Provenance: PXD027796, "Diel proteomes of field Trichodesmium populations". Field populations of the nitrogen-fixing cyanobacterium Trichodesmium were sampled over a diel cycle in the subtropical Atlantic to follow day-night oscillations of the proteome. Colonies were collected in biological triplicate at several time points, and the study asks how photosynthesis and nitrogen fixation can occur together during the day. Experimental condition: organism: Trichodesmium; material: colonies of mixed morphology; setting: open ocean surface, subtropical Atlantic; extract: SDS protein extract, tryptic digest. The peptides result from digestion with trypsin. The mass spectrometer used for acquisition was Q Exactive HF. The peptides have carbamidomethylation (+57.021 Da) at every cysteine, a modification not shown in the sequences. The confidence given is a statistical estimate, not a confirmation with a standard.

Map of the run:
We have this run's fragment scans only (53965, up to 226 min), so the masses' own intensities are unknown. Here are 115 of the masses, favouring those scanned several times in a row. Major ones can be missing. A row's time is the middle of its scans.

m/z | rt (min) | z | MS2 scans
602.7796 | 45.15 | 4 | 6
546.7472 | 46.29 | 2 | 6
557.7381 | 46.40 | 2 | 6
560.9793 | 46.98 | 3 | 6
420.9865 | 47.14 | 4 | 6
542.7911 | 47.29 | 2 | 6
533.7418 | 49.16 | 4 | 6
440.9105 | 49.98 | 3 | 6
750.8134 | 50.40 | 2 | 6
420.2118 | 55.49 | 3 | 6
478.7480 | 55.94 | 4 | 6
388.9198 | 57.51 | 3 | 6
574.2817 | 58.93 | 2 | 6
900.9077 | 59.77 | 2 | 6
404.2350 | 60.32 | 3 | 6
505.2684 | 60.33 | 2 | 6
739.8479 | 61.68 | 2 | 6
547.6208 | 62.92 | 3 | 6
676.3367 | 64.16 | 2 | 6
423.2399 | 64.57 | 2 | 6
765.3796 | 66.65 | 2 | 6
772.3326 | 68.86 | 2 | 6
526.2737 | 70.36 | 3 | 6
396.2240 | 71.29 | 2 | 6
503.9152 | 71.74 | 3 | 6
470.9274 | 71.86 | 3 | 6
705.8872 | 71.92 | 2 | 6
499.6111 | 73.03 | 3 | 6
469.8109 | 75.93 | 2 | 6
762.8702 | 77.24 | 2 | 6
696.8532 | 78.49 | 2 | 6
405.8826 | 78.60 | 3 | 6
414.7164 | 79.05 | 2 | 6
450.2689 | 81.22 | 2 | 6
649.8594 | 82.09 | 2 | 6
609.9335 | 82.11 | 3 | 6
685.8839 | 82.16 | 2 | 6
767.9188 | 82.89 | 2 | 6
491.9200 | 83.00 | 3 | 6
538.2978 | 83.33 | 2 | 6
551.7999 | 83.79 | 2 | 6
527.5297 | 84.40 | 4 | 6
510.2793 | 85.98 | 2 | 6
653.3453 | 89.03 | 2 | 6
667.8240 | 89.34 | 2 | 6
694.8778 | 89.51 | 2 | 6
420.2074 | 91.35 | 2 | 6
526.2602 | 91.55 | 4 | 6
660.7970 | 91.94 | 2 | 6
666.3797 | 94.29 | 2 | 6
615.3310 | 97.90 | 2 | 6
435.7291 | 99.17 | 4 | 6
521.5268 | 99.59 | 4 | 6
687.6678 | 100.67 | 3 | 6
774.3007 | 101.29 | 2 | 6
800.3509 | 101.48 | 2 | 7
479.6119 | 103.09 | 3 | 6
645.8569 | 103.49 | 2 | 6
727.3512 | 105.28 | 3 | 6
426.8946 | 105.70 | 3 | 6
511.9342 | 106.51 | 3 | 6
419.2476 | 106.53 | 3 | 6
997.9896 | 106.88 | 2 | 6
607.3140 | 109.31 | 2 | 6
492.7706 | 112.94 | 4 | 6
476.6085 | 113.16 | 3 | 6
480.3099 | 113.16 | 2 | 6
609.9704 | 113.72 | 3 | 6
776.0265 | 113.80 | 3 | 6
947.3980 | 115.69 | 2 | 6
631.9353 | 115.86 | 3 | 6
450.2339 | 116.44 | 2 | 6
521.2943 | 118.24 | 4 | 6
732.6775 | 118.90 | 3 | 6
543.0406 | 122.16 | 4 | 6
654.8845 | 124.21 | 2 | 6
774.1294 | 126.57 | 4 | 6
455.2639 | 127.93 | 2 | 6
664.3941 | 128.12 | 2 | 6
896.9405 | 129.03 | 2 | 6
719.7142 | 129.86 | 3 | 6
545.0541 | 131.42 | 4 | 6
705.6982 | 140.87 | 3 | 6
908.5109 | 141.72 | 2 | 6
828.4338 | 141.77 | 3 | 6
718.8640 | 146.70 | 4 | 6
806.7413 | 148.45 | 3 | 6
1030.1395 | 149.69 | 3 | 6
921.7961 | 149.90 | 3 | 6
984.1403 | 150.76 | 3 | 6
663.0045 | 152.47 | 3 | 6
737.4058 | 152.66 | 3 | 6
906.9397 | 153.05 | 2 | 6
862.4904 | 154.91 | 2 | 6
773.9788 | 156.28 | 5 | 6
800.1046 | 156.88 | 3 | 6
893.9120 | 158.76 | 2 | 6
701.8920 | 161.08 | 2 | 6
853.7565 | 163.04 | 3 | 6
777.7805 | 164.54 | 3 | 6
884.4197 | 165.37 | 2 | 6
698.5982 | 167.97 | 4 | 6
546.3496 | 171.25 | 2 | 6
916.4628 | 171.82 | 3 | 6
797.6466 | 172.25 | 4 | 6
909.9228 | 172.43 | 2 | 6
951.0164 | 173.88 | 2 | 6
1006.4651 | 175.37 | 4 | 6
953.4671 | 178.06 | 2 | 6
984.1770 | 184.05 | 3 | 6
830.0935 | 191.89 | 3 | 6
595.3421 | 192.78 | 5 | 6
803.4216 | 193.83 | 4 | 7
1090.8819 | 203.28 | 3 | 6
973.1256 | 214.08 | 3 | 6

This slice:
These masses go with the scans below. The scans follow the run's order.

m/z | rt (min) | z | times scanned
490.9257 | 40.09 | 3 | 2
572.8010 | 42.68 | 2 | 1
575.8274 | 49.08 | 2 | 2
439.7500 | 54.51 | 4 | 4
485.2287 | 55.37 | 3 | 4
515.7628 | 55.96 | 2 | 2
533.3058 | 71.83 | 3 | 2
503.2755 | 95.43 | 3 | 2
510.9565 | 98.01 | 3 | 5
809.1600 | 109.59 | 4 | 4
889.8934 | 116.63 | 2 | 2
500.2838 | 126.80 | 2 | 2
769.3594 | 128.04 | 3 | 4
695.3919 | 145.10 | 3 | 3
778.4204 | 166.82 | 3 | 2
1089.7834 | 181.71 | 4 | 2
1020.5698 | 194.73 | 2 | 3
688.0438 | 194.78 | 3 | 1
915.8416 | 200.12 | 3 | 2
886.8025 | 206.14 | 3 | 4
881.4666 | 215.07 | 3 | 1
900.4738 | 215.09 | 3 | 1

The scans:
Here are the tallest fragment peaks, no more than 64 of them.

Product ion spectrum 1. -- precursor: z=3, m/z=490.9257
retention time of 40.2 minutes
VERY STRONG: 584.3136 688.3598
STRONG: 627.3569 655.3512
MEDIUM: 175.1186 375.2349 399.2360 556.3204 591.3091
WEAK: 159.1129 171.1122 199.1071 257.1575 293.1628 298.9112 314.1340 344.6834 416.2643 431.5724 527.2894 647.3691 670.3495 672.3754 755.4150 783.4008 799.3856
Suggested sequence: RLEQGAQPTDTVR
Estimated probability: 0.99
Peak labels: 175.1186 = y(1); 375.2349 = y(3); 591.3091 = y(5); 688.3598 = y(6); 344.6834 = y(6)++; 399.2360 = b(3); 527.2894 = b(4); 584.3136 = b(5); 655.3512 = b(6); 783.4008 = b(7); 257.1575 = y(2)-NH3; 670.3495 = y(6)-H2O; 799.3856 = y(7)-NH3; 556.3204 = a(5); 627.3569 = a(6); 755.4150 = a(7); 171.1122 = PT-CO internal; 199.1071 = PT internal; 314.1340 = PTD internal

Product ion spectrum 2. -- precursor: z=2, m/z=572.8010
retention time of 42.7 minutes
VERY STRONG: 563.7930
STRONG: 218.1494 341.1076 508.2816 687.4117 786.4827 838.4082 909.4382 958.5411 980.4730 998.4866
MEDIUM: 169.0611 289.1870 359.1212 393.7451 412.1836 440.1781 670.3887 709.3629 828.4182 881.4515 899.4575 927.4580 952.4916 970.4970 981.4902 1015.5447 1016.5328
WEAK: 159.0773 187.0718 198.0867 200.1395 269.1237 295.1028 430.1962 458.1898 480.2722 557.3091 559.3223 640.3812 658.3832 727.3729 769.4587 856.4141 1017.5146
Suggested sequence: EGGDVIREAAK
Estimated probability: 0.99
Peak labels: 218.1494 = y(2); 289.1870 = y(3); 687.4117 = y(6); 786.4827 = y(7); 393.7451 = y(7)++; 958.5411 = y(9); 1015.5447 = y(10); 508.2816 = y(10)++; 187.0718 = b(2); 359.1212 = b(4); 458.1898 = b(5); 727.3729 = b(7); 856.4141 = b(8); 927.4580 = b(9); 998.4866 = b(10); 200.1395 = y(2)-H2O; 557.3091 = y(5)-NH3; 670.3887 = y(6)-NH3; 769.4587 = y(7)-NH3; 169.0611 = b(2)-H2O; 341.1076 = b(4)-H2O; 440.1781 = b(5)-H2O; 709.3629 = b(7)-H2O; 838.4082 = b(8)-H2O; 909.4382 = b(9)-H2O; 980.4730 = b(10)-H2O; 159.0773 = a(2); 430.1962 = a(5); 828.4182 = a(8); 899.4575 = a(9); 970.4970 = a(10); 563.7930 = p-H2O++

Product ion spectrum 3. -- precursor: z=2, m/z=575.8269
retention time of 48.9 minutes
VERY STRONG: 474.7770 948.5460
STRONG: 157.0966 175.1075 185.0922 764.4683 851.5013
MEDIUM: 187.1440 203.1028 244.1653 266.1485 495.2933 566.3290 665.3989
Suggested sequence: TTPSVVAYGKK
Estimated probability: 0.99
Peak labels: 495.2933 = y(4); 566.3290 = y(5); 665.3989 = y(6); 764.4683 = y(7); 851.5013 = y(8); 948.5460 = y(9); 474.7770 = y(9)++; 203.1028 = b(2); 185.0922 = b(2)-H2O; 175.1075 = a(2)

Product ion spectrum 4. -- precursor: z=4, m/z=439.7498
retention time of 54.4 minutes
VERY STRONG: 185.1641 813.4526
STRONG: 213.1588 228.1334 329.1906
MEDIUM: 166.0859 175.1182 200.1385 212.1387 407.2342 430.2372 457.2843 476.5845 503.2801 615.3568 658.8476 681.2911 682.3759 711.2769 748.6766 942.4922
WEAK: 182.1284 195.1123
Suggested sequence: VLVQVM[Oxidation]KEPTGTKGPR
Estimated probability: 0.99
Peak labels: 175.1182 = y(1); 329.1906 = y(3); 457.2843 = y(4); 615.3568 = y(6); 813.4526 = y(8); 407.2342 = y(8)++; 942.4922 = y(9); 658.8476 = y(12)++; 213.1588 = b(2); 185.1641 = a(2); 200.1385 = VQ-CO internal; 228.1334 = VQ internal

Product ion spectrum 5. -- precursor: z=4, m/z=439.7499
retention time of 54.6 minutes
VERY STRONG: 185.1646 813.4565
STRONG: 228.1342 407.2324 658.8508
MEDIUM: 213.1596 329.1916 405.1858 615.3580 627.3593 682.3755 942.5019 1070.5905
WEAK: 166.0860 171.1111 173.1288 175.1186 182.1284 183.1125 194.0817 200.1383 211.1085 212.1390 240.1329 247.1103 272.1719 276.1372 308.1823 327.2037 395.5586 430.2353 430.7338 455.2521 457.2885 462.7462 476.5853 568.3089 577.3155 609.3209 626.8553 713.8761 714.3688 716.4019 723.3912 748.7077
Same precursor as scan 4 and at about the same time. Recurring here: that scan's y(1), y(3), y(4), y(6), y(8), y(8)++, y(9) and y(12)++.
Suggested sequence: VLVQVM[Oxidation]KEPTGTKGPR
Estimated probability: 0.99
Peak labels: 175.1186 = y(1); 272.1719 = y(2); 329.1916 = y(3); 457.2885 = y(4); 615.3580 = y(6); 308.1823 = y(6)++; 716.4019 = y(7); 813.4565 = y(8); 407.2324 = y(8)++; 942.5019 = y(9); 1070.5905 = y(10); 609.3209 = y(11)++; 658.8508 = y(12)++; 213.1596 = b(2); 462.7462 = y(9)-H2O++; 577.3155 = y(11)-CH4SO++; 626.8553 = y(12)-CH4SO++; 713.8761 = y(13)-H2O++; 714.3688 = y(13)-NH3++; 185.1646 = a(2); 200.1383 = VQ-CO internal; 228.1342 = VQ internal; 247.1103 = VM[Oxidation] internal; 276.1372 = M[Oxidation]K internal; 327.2037 = VQV internal

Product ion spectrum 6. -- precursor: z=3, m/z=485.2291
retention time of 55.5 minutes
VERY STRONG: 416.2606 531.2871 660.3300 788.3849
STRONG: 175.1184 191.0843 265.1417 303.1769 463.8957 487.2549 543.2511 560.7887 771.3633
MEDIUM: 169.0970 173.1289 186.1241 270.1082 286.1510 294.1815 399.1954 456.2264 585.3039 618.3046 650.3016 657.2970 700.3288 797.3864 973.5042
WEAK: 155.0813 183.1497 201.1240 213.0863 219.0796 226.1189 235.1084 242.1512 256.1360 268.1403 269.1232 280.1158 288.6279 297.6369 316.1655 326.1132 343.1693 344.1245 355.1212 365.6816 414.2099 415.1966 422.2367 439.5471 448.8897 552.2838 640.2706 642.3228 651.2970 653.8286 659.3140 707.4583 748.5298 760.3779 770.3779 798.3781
Suggested sequence: EREQNPDYQFK
Estimated probability: 0.99
Peak labels: 294.1815 = y(2); 422.2367 = y(3); 585.3039 = y(4); 700.3288 = y(5); 797.3864 = y(6); 399.1954 = y(6)++; 286.1510 = b(2); 415.1966 = b(3); 543.2511 = b(4); 657.2970 = b(5); 268.1403 = b(2)-H2O; 269.1232 = b(2)-NH3; 640.2706 = b(5)-NH3

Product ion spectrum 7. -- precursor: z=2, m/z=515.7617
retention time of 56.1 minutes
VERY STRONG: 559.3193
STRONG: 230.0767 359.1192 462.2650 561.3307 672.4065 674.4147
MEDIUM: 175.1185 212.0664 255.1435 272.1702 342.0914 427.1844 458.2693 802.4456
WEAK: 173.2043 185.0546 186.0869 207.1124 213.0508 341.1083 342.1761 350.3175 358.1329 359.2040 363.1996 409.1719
Suggested sequence: DNEITVSPR
Estimated probability: 0.99
Peak labels: 175.1185 = y(1); 272.1702 = y(2); 359.2040 = y(3); 458.2693 = y(4); 559.3193 = y(5); 672.4065 = y(6); 230.0767 = b(2); 359.1192 = b(3); 255.1435 = y(2)-NH3; 342.1761 = y(3)-NH3; 212.0664 = b(2)-H2O; 213.0508 = b(2)-NH3; 341.1083 = b(3)-H2O; 342.0914 = b(3)-NH3

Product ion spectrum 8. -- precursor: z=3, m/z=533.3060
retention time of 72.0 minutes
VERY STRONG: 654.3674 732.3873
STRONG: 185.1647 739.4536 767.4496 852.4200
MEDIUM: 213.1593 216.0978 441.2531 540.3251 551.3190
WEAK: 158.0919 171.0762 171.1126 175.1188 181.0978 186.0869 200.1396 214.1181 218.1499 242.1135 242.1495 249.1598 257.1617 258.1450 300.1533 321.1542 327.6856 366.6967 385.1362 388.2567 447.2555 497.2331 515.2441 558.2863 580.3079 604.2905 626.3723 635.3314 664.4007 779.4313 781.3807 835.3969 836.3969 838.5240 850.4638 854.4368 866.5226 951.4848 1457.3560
Suggested sequence: ARAAAVNIVPTSTGAAK
Estimated probability: 0.99
Peak labels: 218.1499 = y(2); 447.2555 = y(5); 635.3314 = y(7); 732.3873 = y(8); 366.6967 = y(8)++; 441.2531 = b(5); 540.3251 = b(6); 654.3674 = b(7); 327.6856 = b(7)++; 767.4496 = b(8); 866.5226 = b(9); 200.1396 = y(2)-H2O; 626.3723 = a(7); 739.4536 = a(8); 838.5240 = a(9); 171.1126 = AV internal; 185.1647 = IV-CO internal; 213.1593 = IV internal; 214.1181 = VN internal; 242.1495 = AAV internal; 515.2441 = PTSTGA internal

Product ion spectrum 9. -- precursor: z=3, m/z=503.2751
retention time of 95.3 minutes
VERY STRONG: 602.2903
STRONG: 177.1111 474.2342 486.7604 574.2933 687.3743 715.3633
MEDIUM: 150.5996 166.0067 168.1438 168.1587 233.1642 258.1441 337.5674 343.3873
Suggested sequence: TRSEQIKELFEK
Estimated probability: 0.85
Alternative assignments: other - 0.15
Peak labels: 474.2342 = b(4); 602.2903 = b(5); 715.3633 = b(6); 486.7604 = b(8)++; 258.1441 = y(2)-H2O; 574.2933 = a(5); 687.3743 = a(6)

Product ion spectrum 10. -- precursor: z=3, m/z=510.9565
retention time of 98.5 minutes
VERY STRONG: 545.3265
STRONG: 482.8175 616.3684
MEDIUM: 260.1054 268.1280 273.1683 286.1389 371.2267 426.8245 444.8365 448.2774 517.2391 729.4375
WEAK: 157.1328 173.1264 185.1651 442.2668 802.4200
Suggested sequence: MQKEITALAPSTIK
Estimated probability: 0.45
Alternative assignments: MQKEITALAPSTLK - 0.45
Peak labels (best match): 448.2774 = y(4); 545.3265 = y(5); 273.1683 = y(5)++; 616.3684 = y(6); 729.4375 = y(7); 260.1054 = b(2); 517.2391 = b(4); 802.4200 = b(7); 442.2668 = y(9)-H2O++; 268.1280 = PST-H2O internal; 286.1389 = PST internal; 371.2267 = KEI internal

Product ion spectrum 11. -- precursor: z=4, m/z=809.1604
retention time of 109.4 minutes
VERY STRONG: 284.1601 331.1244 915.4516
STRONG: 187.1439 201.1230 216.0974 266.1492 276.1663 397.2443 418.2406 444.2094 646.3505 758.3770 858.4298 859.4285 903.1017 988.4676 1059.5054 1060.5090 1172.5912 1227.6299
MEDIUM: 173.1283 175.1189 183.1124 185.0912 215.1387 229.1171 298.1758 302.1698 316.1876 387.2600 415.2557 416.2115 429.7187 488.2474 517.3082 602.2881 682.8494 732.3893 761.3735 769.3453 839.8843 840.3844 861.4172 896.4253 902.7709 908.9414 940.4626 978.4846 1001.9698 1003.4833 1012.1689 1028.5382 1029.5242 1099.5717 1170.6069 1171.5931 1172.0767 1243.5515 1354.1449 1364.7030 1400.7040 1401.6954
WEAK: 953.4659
Suggested sequence: VTTIIGYGSPNKADTHDVHGAALGPDEVAATR
Estimated probability: 0.50
Alternative assignments: VTTLIGYGSPNKADTHDVHGAALGPDEVAATR - 0.50
Peak labels (best match): 175.1189 = y(1); 276.1663 = y(2); 418.2406 = y(4); 517.3082 = y(5); 646.3505 = y(6); 761.3735 = y(7); 858.4298 = y(8); 429.7187 = y(8)++; 915.4516 = y(9); 1028.5382 = y(10); 1099.5717 = y(11); 1170.6069 = y(12); 1227.6299 = y(13); 1364.7030 = y(14); 682.8494 = y(14)++; 732.3893 = y(15)++; 908.9414 = y(18)++; 1001.9698 = y(20)++; 902.7709 = y(27)+++; 940.4626 = y(28)+++; 201.1230 = b(2); 302.1698 = b(3); 415.2557 = b(4); 183.1124 = b(2)-H2O; 284.1601 = b(3)-H2O; 397.2443 = b(4)-H2O; 1400.7040 = b(14)-NH3; 1059.5054 = b(21)-NH3++; 173.1283 = a(2); 387.2600 = a(4); 185.0912 = SP internal; 187.1439 = TI-CO internal; 215.1387 = TI internal; 229.1171 = EV internal; 298.1758 = TTI-H2O internal; 316.1876 = TTI internal; 416.2115 = KADT internal; 903.1017 = y(27)+++ M+1; 1401.6954 = b(14)-NH3 M+1

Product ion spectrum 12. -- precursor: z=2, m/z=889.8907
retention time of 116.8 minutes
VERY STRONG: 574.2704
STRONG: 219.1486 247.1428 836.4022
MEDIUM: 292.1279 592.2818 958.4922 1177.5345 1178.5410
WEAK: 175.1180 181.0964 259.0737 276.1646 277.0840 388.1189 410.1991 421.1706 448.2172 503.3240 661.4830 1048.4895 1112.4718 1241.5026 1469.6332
Suggested sequence: unidentified

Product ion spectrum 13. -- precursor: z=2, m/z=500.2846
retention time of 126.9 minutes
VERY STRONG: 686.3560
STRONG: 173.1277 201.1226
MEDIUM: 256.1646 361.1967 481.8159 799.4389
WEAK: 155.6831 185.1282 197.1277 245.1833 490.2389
Suggested sequence: TVIPVEWR
Estimated probability: 0.85
Alternative assignments: other - 0.15
Peak labels: 361.1967 = y(2); 490.2389 = y(3); 686.3560 = y(5); 799.4389 = y(6); 201.1226 = b(2); 173.1277 = a(2); 197.1277 = PV internal

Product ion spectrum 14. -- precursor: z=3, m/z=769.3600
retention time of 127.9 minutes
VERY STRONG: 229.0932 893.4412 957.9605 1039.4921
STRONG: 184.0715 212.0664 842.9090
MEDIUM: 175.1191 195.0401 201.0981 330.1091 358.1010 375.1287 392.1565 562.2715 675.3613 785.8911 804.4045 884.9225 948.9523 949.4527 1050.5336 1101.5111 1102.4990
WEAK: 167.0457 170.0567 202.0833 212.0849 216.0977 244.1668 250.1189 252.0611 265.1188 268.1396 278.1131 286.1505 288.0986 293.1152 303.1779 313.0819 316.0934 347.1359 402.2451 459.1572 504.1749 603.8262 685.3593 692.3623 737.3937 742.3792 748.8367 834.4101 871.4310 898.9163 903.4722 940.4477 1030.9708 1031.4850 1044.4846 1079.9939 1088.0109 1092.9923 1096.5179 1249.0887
Suggested sequence: NNYETNSNYRFVELCVQR
Estimated probability: 0.99
Peak labels: 175.1191 = y(1); 303.1779 = y(2); 402.2451 = y(3); 562.2715 = y(4); 675.3613 = y(5); 804.4045 = y(6); 903.4722 = y(7); 1050.5336 = y(8); 603.8262 = y(9)++; 685.3593 = y(10)++; 742.3792 = y(11)++; 785.8911 = y(12)++; 842.9090 = y(13)++; 893.4412 = y(14)++; 957.9605 = y(15)++; 1039.4921 = y(16)++; 1096.5179 = y(17)++; 229.0932 = b(2); 392.1565 = b(3); 286.1505 = y(2)-NH3; 834.4101 = y(13)-NH3++; 884.9225 = y(14)-NH3++; 948.9523 = y(15)-H2O++; 949.4527 = y(15)-NH3++; 1030.9708 = y(16)-NH3++; 1088.0109 = y(17)-NH3++; 212.0664 = b(2)-NH3; 375.1287 = b(3)-NH3; 504.1749 = b(4)-NH3; 201.0981 = a(2); 184.0715 = NS-H2O internal; 202.0833 = NS internal; 216.0977 = TN internal; 250.1189 = NY-CO internal; 265.1188 = YE-CO internal; 278.1131 = NY internal; 293.1152 = YE internal

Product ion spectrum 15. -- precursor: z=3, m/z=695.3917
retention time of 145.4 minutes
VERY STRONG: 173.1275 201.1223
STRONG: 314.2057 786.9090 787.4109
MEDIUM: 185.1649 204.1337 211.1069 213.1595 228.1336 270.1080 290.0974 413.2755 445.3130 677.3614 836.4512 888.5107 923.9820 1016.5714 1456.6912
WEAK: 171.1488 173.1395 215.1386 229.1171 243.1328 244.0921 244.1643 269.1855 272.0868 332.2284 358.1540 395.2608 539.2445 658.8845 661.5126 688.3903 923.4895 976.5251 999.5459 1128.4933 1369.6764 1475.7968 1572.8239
Suggested sequence: SILVVPGDSTVQSIQDLKGK
Estimated probability: 0.99
Peak labels: 204.1337 = y(2); 332.2284 = y(3); 445.3130 = y(4); 688.3903 = y(6); 888.5107 = y(8); 1016.5714 = y(9); 1572.8239 = y(15); 786.9090 = y(15)++; 836.4512 = y(16)++; 201.1223 = b(2); 314.2057 = b(3); 413.2755 = b(4); 999.5459 = y(9)-NH3; 395.2608 = b(4)-H2O; 173.1275 = a(2); 185.1649 = LV-CO internal; 213.1595 = LV internal; 228.1336 = VQ internal; 229.1171 = DL internal; 244.0921 = QD internal; 270.1080 = PGD internal; 787.4109 = y(15)++ M+1

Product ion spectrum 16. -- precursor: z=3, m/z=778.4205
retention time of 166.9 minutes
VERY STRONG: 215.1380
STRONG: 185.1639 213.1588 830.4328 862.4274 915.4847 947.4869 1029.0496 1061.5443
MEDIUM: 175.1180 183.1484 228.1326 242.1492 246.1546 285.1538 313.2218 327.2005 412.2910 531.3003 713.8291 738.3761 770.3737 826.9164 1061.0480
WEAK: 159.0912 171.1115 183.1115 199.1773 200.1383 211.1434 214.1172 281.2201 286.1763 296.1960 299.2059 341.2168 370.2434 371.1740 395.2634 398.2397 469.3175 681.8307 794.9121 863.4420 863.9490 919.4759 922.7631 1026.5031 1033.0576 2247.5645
Suggested sequence: VLGGIGIAIISTSSGIM[Oxidation]TDREAR
Estimated probability: 0.90
Peak labels: 175.1180 = y(1); 246.1546 = y(2); 531.3003 = y(4); 713.8291 = y(13)++; 770.3737 = y(14)++; 826.9164 = y(15)++; 862.4274 = y(16)++; 947.4869 = y(18)++; 1061.0480 = y(21)++; 213.1588 = b(2); 327.2005 = b(4); 681.8307 = y(13)-CH4SO++; 738.3761 = y(14)-CH4SO++; 794.9121 = y(15)-CH4SO++; 830.4328 = y(16)-CH4SO++; 915.4847 = y(18)-CH4SO++; 1029.0496 = y(21)-CH4SO++; 185.1639 = a(2); 299.2059 = a(4); 228.1326 = LGG internal; 242.1492 = GIA internal; 285.1538 = GGIG internal; 341.2168 = LGGI internal; 1061.5443 = y(21)++ M+1

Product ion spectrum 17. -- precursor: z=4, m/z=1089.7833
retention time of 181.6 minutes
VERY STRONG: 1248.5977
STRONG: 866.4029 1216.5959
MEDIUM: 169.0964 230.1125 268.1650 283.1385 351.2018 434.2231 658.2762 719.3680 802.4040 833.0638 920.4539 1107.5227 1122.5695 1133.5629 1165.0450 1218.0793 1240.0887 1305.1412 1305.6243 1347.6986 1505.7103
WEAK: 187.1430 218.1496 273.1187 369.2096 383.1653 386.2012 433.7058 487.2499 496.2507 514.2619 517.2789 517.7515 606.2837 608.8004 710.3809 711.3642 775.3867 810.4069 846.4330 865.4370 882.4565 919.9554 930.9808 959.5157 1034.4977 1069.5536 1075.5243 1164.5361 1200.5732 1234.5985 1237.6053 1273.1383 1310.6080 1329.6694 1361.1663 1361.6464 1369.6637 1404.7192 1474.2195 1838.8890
Suggested sequence: DSFKQLM[Oxidation]PAVTIGNTQIPANPYDARQM[Oxidation]VDYLANNLSEAK
Estimated probability: 0.99
Peak labels: 218.1496 = y(2); 434.2231 = y(4); 775.3867 = y(7); 846.4330 = y(8); 959.5157 = y(9); 1122.5695 = y(10); 1237.6053 = y(11); 1838.8890 = y(16); 919.9554 = y(16)++; 1107.5227 = y(19)++; 1164.5361 = y(20)++; 1248.5977 = y(22)++; 1305.1412 = y(23)++; 606.2837 = b(5); 719.3680 = b(6); 866.4029 = b(7); 433.7058 = b(7)++; 1034.4977 = b(9); 517.7515 = b(9)++; 1133.5629 = b(10); 1234.5985 = b(11); 1347.6986 = b(12); 1404.7192 = b(13); 810.4069 = b(15)++; 930.9808 = b(17)++; 1075.5243 = y(19)-CH4SO++; 1240.0887 = y(22)-NH3++; 1273.1383 = y(23)-CH4SO++; 802.4040 = b(7)-CH4SO; 1216.5959 = b(11)-H2O; 608.8004 = b(11)-H2O++; 1329.6694 = b(12)-H2O; 865.4370 = b(16)-H2O++; 169.0964 = PA internal; 230.1125 = TQ internal; 268.1650 = PAV internal; 273.1187 = GNT internal; 283.1385 = PAN internal; 369.2096 = PAVT internal; 386.2012 = TIGN internal; 517.2789 = KQLM[Oxidation] internal; 920.4539 = y(16)++ M+1

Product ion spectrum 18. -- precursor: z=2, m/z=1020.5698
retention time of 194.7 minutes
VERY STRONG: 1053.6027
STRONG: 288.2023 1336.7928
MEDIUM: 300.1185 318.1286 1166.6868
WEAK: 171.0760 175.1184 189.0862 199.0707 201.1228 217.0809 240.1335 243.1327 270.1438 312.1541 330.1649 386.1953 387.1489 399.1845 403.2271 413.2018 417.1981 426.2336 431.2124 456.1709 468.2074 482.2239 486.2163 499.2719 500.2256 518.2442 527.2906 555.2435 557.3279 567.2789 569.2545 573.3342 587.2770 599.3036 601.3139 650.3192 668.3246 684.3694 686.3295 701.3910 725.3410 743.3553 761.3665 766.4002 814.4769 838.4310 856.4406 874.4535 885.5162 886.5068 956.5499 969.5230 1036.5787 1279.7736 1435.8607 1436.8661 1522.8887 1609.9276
Suggested sequence: TSELSSVGLLPAALQGIDIR
Estimated probability: 0.99
Peak labels: 175.1184 = y(1); 288.2023 = y(2); 403.2271 = y(3); 573.3342 = y(5); 701.3910 = y(6); 814.4769 = y(7); 885.5162 = y(8); 956.5499 = y(9); 1053.6027 = y(10); 1166.6868 = y(11); 1279.7736 = y(12); 1336.7928 = y(13); 1435.8607 = y(14); 1522.8887 = y(15); 1609.9276 = y(16); 189.0862 = b(2); 318.1286 = b(3); 431.2124 = b(4); 518.2442 = b(5); 761.3665 = b(8); 874.4535 = b(9); 684.3694 = y(6)-NH3; 1036.5787 = y(10)-NH3; 171.0760 = b(2)-H2O; 300.1185 = b(3)-H2O; 413.2018 = b(4)-H2O; 686.3295 = b(7)-H2O; 743.3553 = b(8)-H2O; 856.4406 = b(9)-H2O; 969.5230 = b(10)-H2O; 199.0707 = SE-H2O internal; 201.1228 = LS internal; 217.0809 = SE internal; 240.1335 = PAA internal; 243.1327 = EL internal; 312.1541 = SEL-H2O internal; 330.1649 = SEL internal; 417.1981 = SELS internal; 1436.8661 = y(14) M+1

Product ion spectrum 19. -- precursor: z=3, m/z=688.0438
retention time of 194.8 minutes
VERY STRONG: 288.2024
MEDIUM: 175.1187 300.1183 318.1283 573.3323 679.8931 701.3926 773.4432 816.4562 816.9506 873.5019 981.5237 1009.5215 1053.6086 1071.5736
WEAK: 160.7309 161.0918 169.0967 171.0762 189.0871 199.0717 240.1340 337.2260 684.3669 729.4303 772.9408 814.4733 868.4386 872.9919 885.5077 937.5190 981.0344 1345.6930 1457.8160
Suggested sequence: none found

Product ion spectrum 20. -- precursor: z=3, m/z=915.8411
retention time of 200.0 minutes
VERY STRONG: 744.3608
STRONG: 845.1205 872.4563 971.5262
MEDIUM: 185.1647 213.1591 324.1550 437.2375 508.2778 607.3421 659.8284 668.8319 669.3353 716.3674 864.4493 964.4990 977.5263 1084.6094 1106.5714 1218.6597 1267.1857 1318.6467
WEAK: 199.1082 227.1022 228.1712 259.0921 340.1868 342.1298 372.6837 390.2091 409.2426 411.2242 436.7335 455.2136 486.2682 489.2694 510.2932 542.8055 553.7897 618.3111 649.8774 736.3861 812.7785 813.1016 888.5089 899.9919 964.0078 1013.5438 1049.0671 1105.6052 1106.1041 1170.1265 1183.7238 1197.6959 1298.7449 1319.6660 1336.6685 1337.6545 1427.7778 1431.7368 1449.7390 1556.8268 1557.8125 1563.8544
Suggested sequence: VLPPEIAVKEQENTIIVKPQEQSR
Estimated probability: 0.99
Peak labels: 390.2091 = y(3); 324.1550 = y(5)++; 744.3608 = y(6); 372.6837 = y(6)++; 872.4563 = y(7); 436.7335 = y(7)++; 971.5262 = y(8); 486.2682 = y(8)++; 1084.6094 = y(9); 542.8055 = y(9)++; 1197.6959 = y(10); 1298.7449 = y(11); 649.8774 = y(11)++; 964.0078 = y(16)++; 1013.5438 = y(17)++; 1049.0671 = y(18)++; 1105.6052 = y(19)++; 1170.1265 = y(20)++; 1218.6597 = y(21)++; 812.7785 = y(21)+++; 1267.1857 = y(22)++; 845.1205 = y(22)+++; 213.1591 = b(2); 185.1647 = a(2); 199.1082 = PE-CO internal; 227.1022 = PE internal; 228.1712 = VK internal; 340.1868 = PEI internal; 411.2242 = PEIA internal; 437.2375 = LPPE internal; 508.2778 = PPEIA internal; 510.2932 = PEIAV internal; 607.3421 = PPEIAV internal

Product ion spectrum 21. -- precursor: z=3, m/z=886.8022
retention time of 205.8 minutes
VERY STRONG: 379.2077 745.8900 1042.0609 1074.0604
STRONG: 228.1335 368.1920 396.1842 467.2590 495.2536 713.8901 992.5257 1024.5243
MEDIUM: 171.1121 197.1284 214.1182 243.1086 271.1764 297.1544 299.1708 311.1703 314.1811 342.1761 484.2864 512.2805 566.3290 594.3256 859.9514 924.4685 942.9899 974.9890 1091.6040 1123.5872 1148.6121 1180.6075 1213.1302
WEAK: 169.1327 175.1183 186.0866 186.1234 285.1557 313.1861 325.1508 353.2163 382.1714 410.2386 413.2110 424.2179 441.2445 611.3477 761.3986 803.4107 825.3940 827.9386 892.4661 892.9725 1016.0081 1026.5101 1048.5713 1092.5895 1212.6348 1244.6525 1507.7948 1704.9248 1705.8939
Suggested sequence: GLGANVIVTEVDPVRAIEAIM[Oxidation]DGFR
Estimated probability: 0.55
Alternative assignments: GLGANVVITEVDPVRAIEAIM[Oxidation]DGFR - 0.35
Peak labels (best match): 175.1183 = y(1); 379.2077 = y(3); 825.3940 = y(7); 745.8900 = y(13)++; 803.4107 = y(14)++; 1074.0604 = y(19)++; 1123.5872 = y(20)++; 1180.6075 = y(21)++; 1244.6525 = y(23)++; 171.1121 = b(2); 228.1335 = b(3); 299.1708 = b(4); 413.2110 = b(5); 512.2805 = b(6); 713.8901 = y(13)-CH4SO++; 1042.0609 = y(19)-CH4SO++; 1148.6121 = y(21)-CH4SO++; 396.1842 = b(5)-NH3; 495.2536 = b(6)-NH3; 271.1764 = a(4); 484.2864 = a(6); 169.1327 = PV-CO internal; 186.0866 = AN internal; 186.1234 = NV-CO internal; 197.1284 = PV internal; 214.1182 = NV internal; 243.1086 = GAN internal; 285.1557 = ANV internal; 342.1761 = GANV internal

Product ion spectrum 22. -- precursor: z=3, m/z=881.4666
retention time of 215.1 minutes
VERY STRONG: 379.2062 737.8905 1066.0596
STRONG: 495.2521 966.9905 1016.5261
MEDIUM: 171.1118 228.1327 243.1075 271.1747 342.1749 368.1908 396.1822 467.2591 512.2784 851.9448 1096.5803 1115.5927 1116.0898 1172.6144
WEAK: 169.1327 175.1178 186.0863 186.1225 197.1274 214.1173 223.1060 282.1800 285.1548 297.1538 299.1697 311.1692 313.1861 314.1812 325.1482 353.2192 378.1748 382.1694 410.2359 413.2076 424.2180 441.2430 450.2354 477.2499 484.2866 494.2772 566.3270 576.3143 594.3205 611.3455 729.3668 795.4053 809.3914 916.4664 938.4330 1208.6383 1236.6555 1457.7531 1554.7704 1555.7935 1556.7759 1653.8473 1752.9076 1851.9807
Suggested sequence: GLGANVIVTEVDPVRAIEAIMDGFR
Estimated probability: 0.50
Alternative assignments: GLGANVVITEVDPVRAIEAIMDGFR - 0.40
Peak labels (best match): 175.1178 = y(1); 379.2062 = y(3); 809.3914 = y(7); 938.4330 = y(8); 737.8905 = y(13)++; 795.4053 = y(14)++; 1066.0596 = y(19)++; 1115.5927 = y(20)++; 1172.6144 = y(21)++; 171.1118 = b(2); 228.1327 = b(3); 299.1697 = b(4); 413.2076 = b(5); 512.2784 = b(6); 1457.7531 = y(13)-NH3; 396.1822 = b(5)-NH3; 495.2521 = b(6)-NH3; 271.1747 = a(4); 484.2866 = a(6); 169.1327 = PV-CO internal; 186.0863 = AN internal; 186.1225 = NV-CO internal; 197.1274 = PV internal; 214.1173 = NV internal; 243.1075 = GAN internal; 285.1548 = ANV internal; 342.1749 = GANV internal; 1116.0898 = y(20)++ M+1

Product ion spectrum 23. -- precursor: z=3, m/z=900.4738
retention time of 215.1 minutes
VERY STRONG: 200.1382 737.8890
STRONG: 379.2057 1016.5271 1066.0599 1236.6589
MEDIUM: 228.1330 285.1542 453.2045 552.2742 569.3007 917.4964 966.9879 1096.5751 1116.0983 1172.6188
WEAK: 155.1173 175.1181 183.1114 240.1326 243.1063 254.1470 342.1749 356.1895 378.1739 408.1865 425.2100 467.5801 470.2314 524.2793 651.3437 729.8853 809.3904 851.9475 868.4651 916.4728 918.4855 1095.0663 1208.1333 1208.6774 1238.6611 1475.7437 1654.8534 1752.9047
Suggested sequence: unassigned

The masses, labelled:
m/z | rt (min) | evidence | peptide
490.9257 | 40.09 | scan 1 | RLEQGAQPTDTVR
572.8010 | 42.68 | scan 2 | EGGDVIREAAK
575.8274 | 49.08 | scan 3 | TTPSVVAYGKK
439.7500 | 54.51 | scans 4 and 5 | VLVQVM[Oxidation]KEPTGTKGPR
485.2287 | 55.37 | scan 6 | EREQNPDYQFK
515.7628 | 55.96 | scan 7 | DNEITVSPR
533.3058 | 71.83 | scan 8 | ARAAAVNIVPTSTGAAK
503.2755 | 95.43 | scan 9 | TRSEQIKELFEK
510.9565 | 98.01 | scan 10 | MQKEITALAPSTIK (I or L uncertain)
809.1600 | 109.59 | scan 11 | VTTIIGYGSPNKADTHDVHGAALGPDEVAATR (I or L uncertain)
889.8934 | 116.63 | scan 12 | unassigned
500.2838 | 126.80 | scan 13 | TVIPVEWR
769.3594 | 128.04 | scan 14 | NNYETNSNYRFVELCVQR
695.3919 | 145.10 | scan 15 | SILVVPGDSTVQSIQDLKGK
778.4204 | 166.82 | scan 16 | VLGGIGIAIISTSSGIM[Oxidation]TDREAR
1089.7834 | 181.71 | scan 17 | DSFKQLM[Oxidation]PAVTIGNTQIPANPYDARQM[Oxidation]VDYLANNLSEAK
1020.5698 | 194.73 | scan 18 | TSELSSVGLLPAALQGIDIR
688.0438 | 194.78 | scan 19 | unassigned
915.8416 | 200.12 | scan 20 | VLPPEIAVKEQENTIIVKPQEQSR
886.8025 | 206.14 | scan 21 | GLGANVIVTEVDPVRAIEAIM[Oxidation]DGFR (uncertain)
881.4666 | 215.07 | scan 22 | GLGANVIVTEVDPVRAIEAIMDGFR (only a guess)
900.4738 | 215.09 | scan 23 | unassigned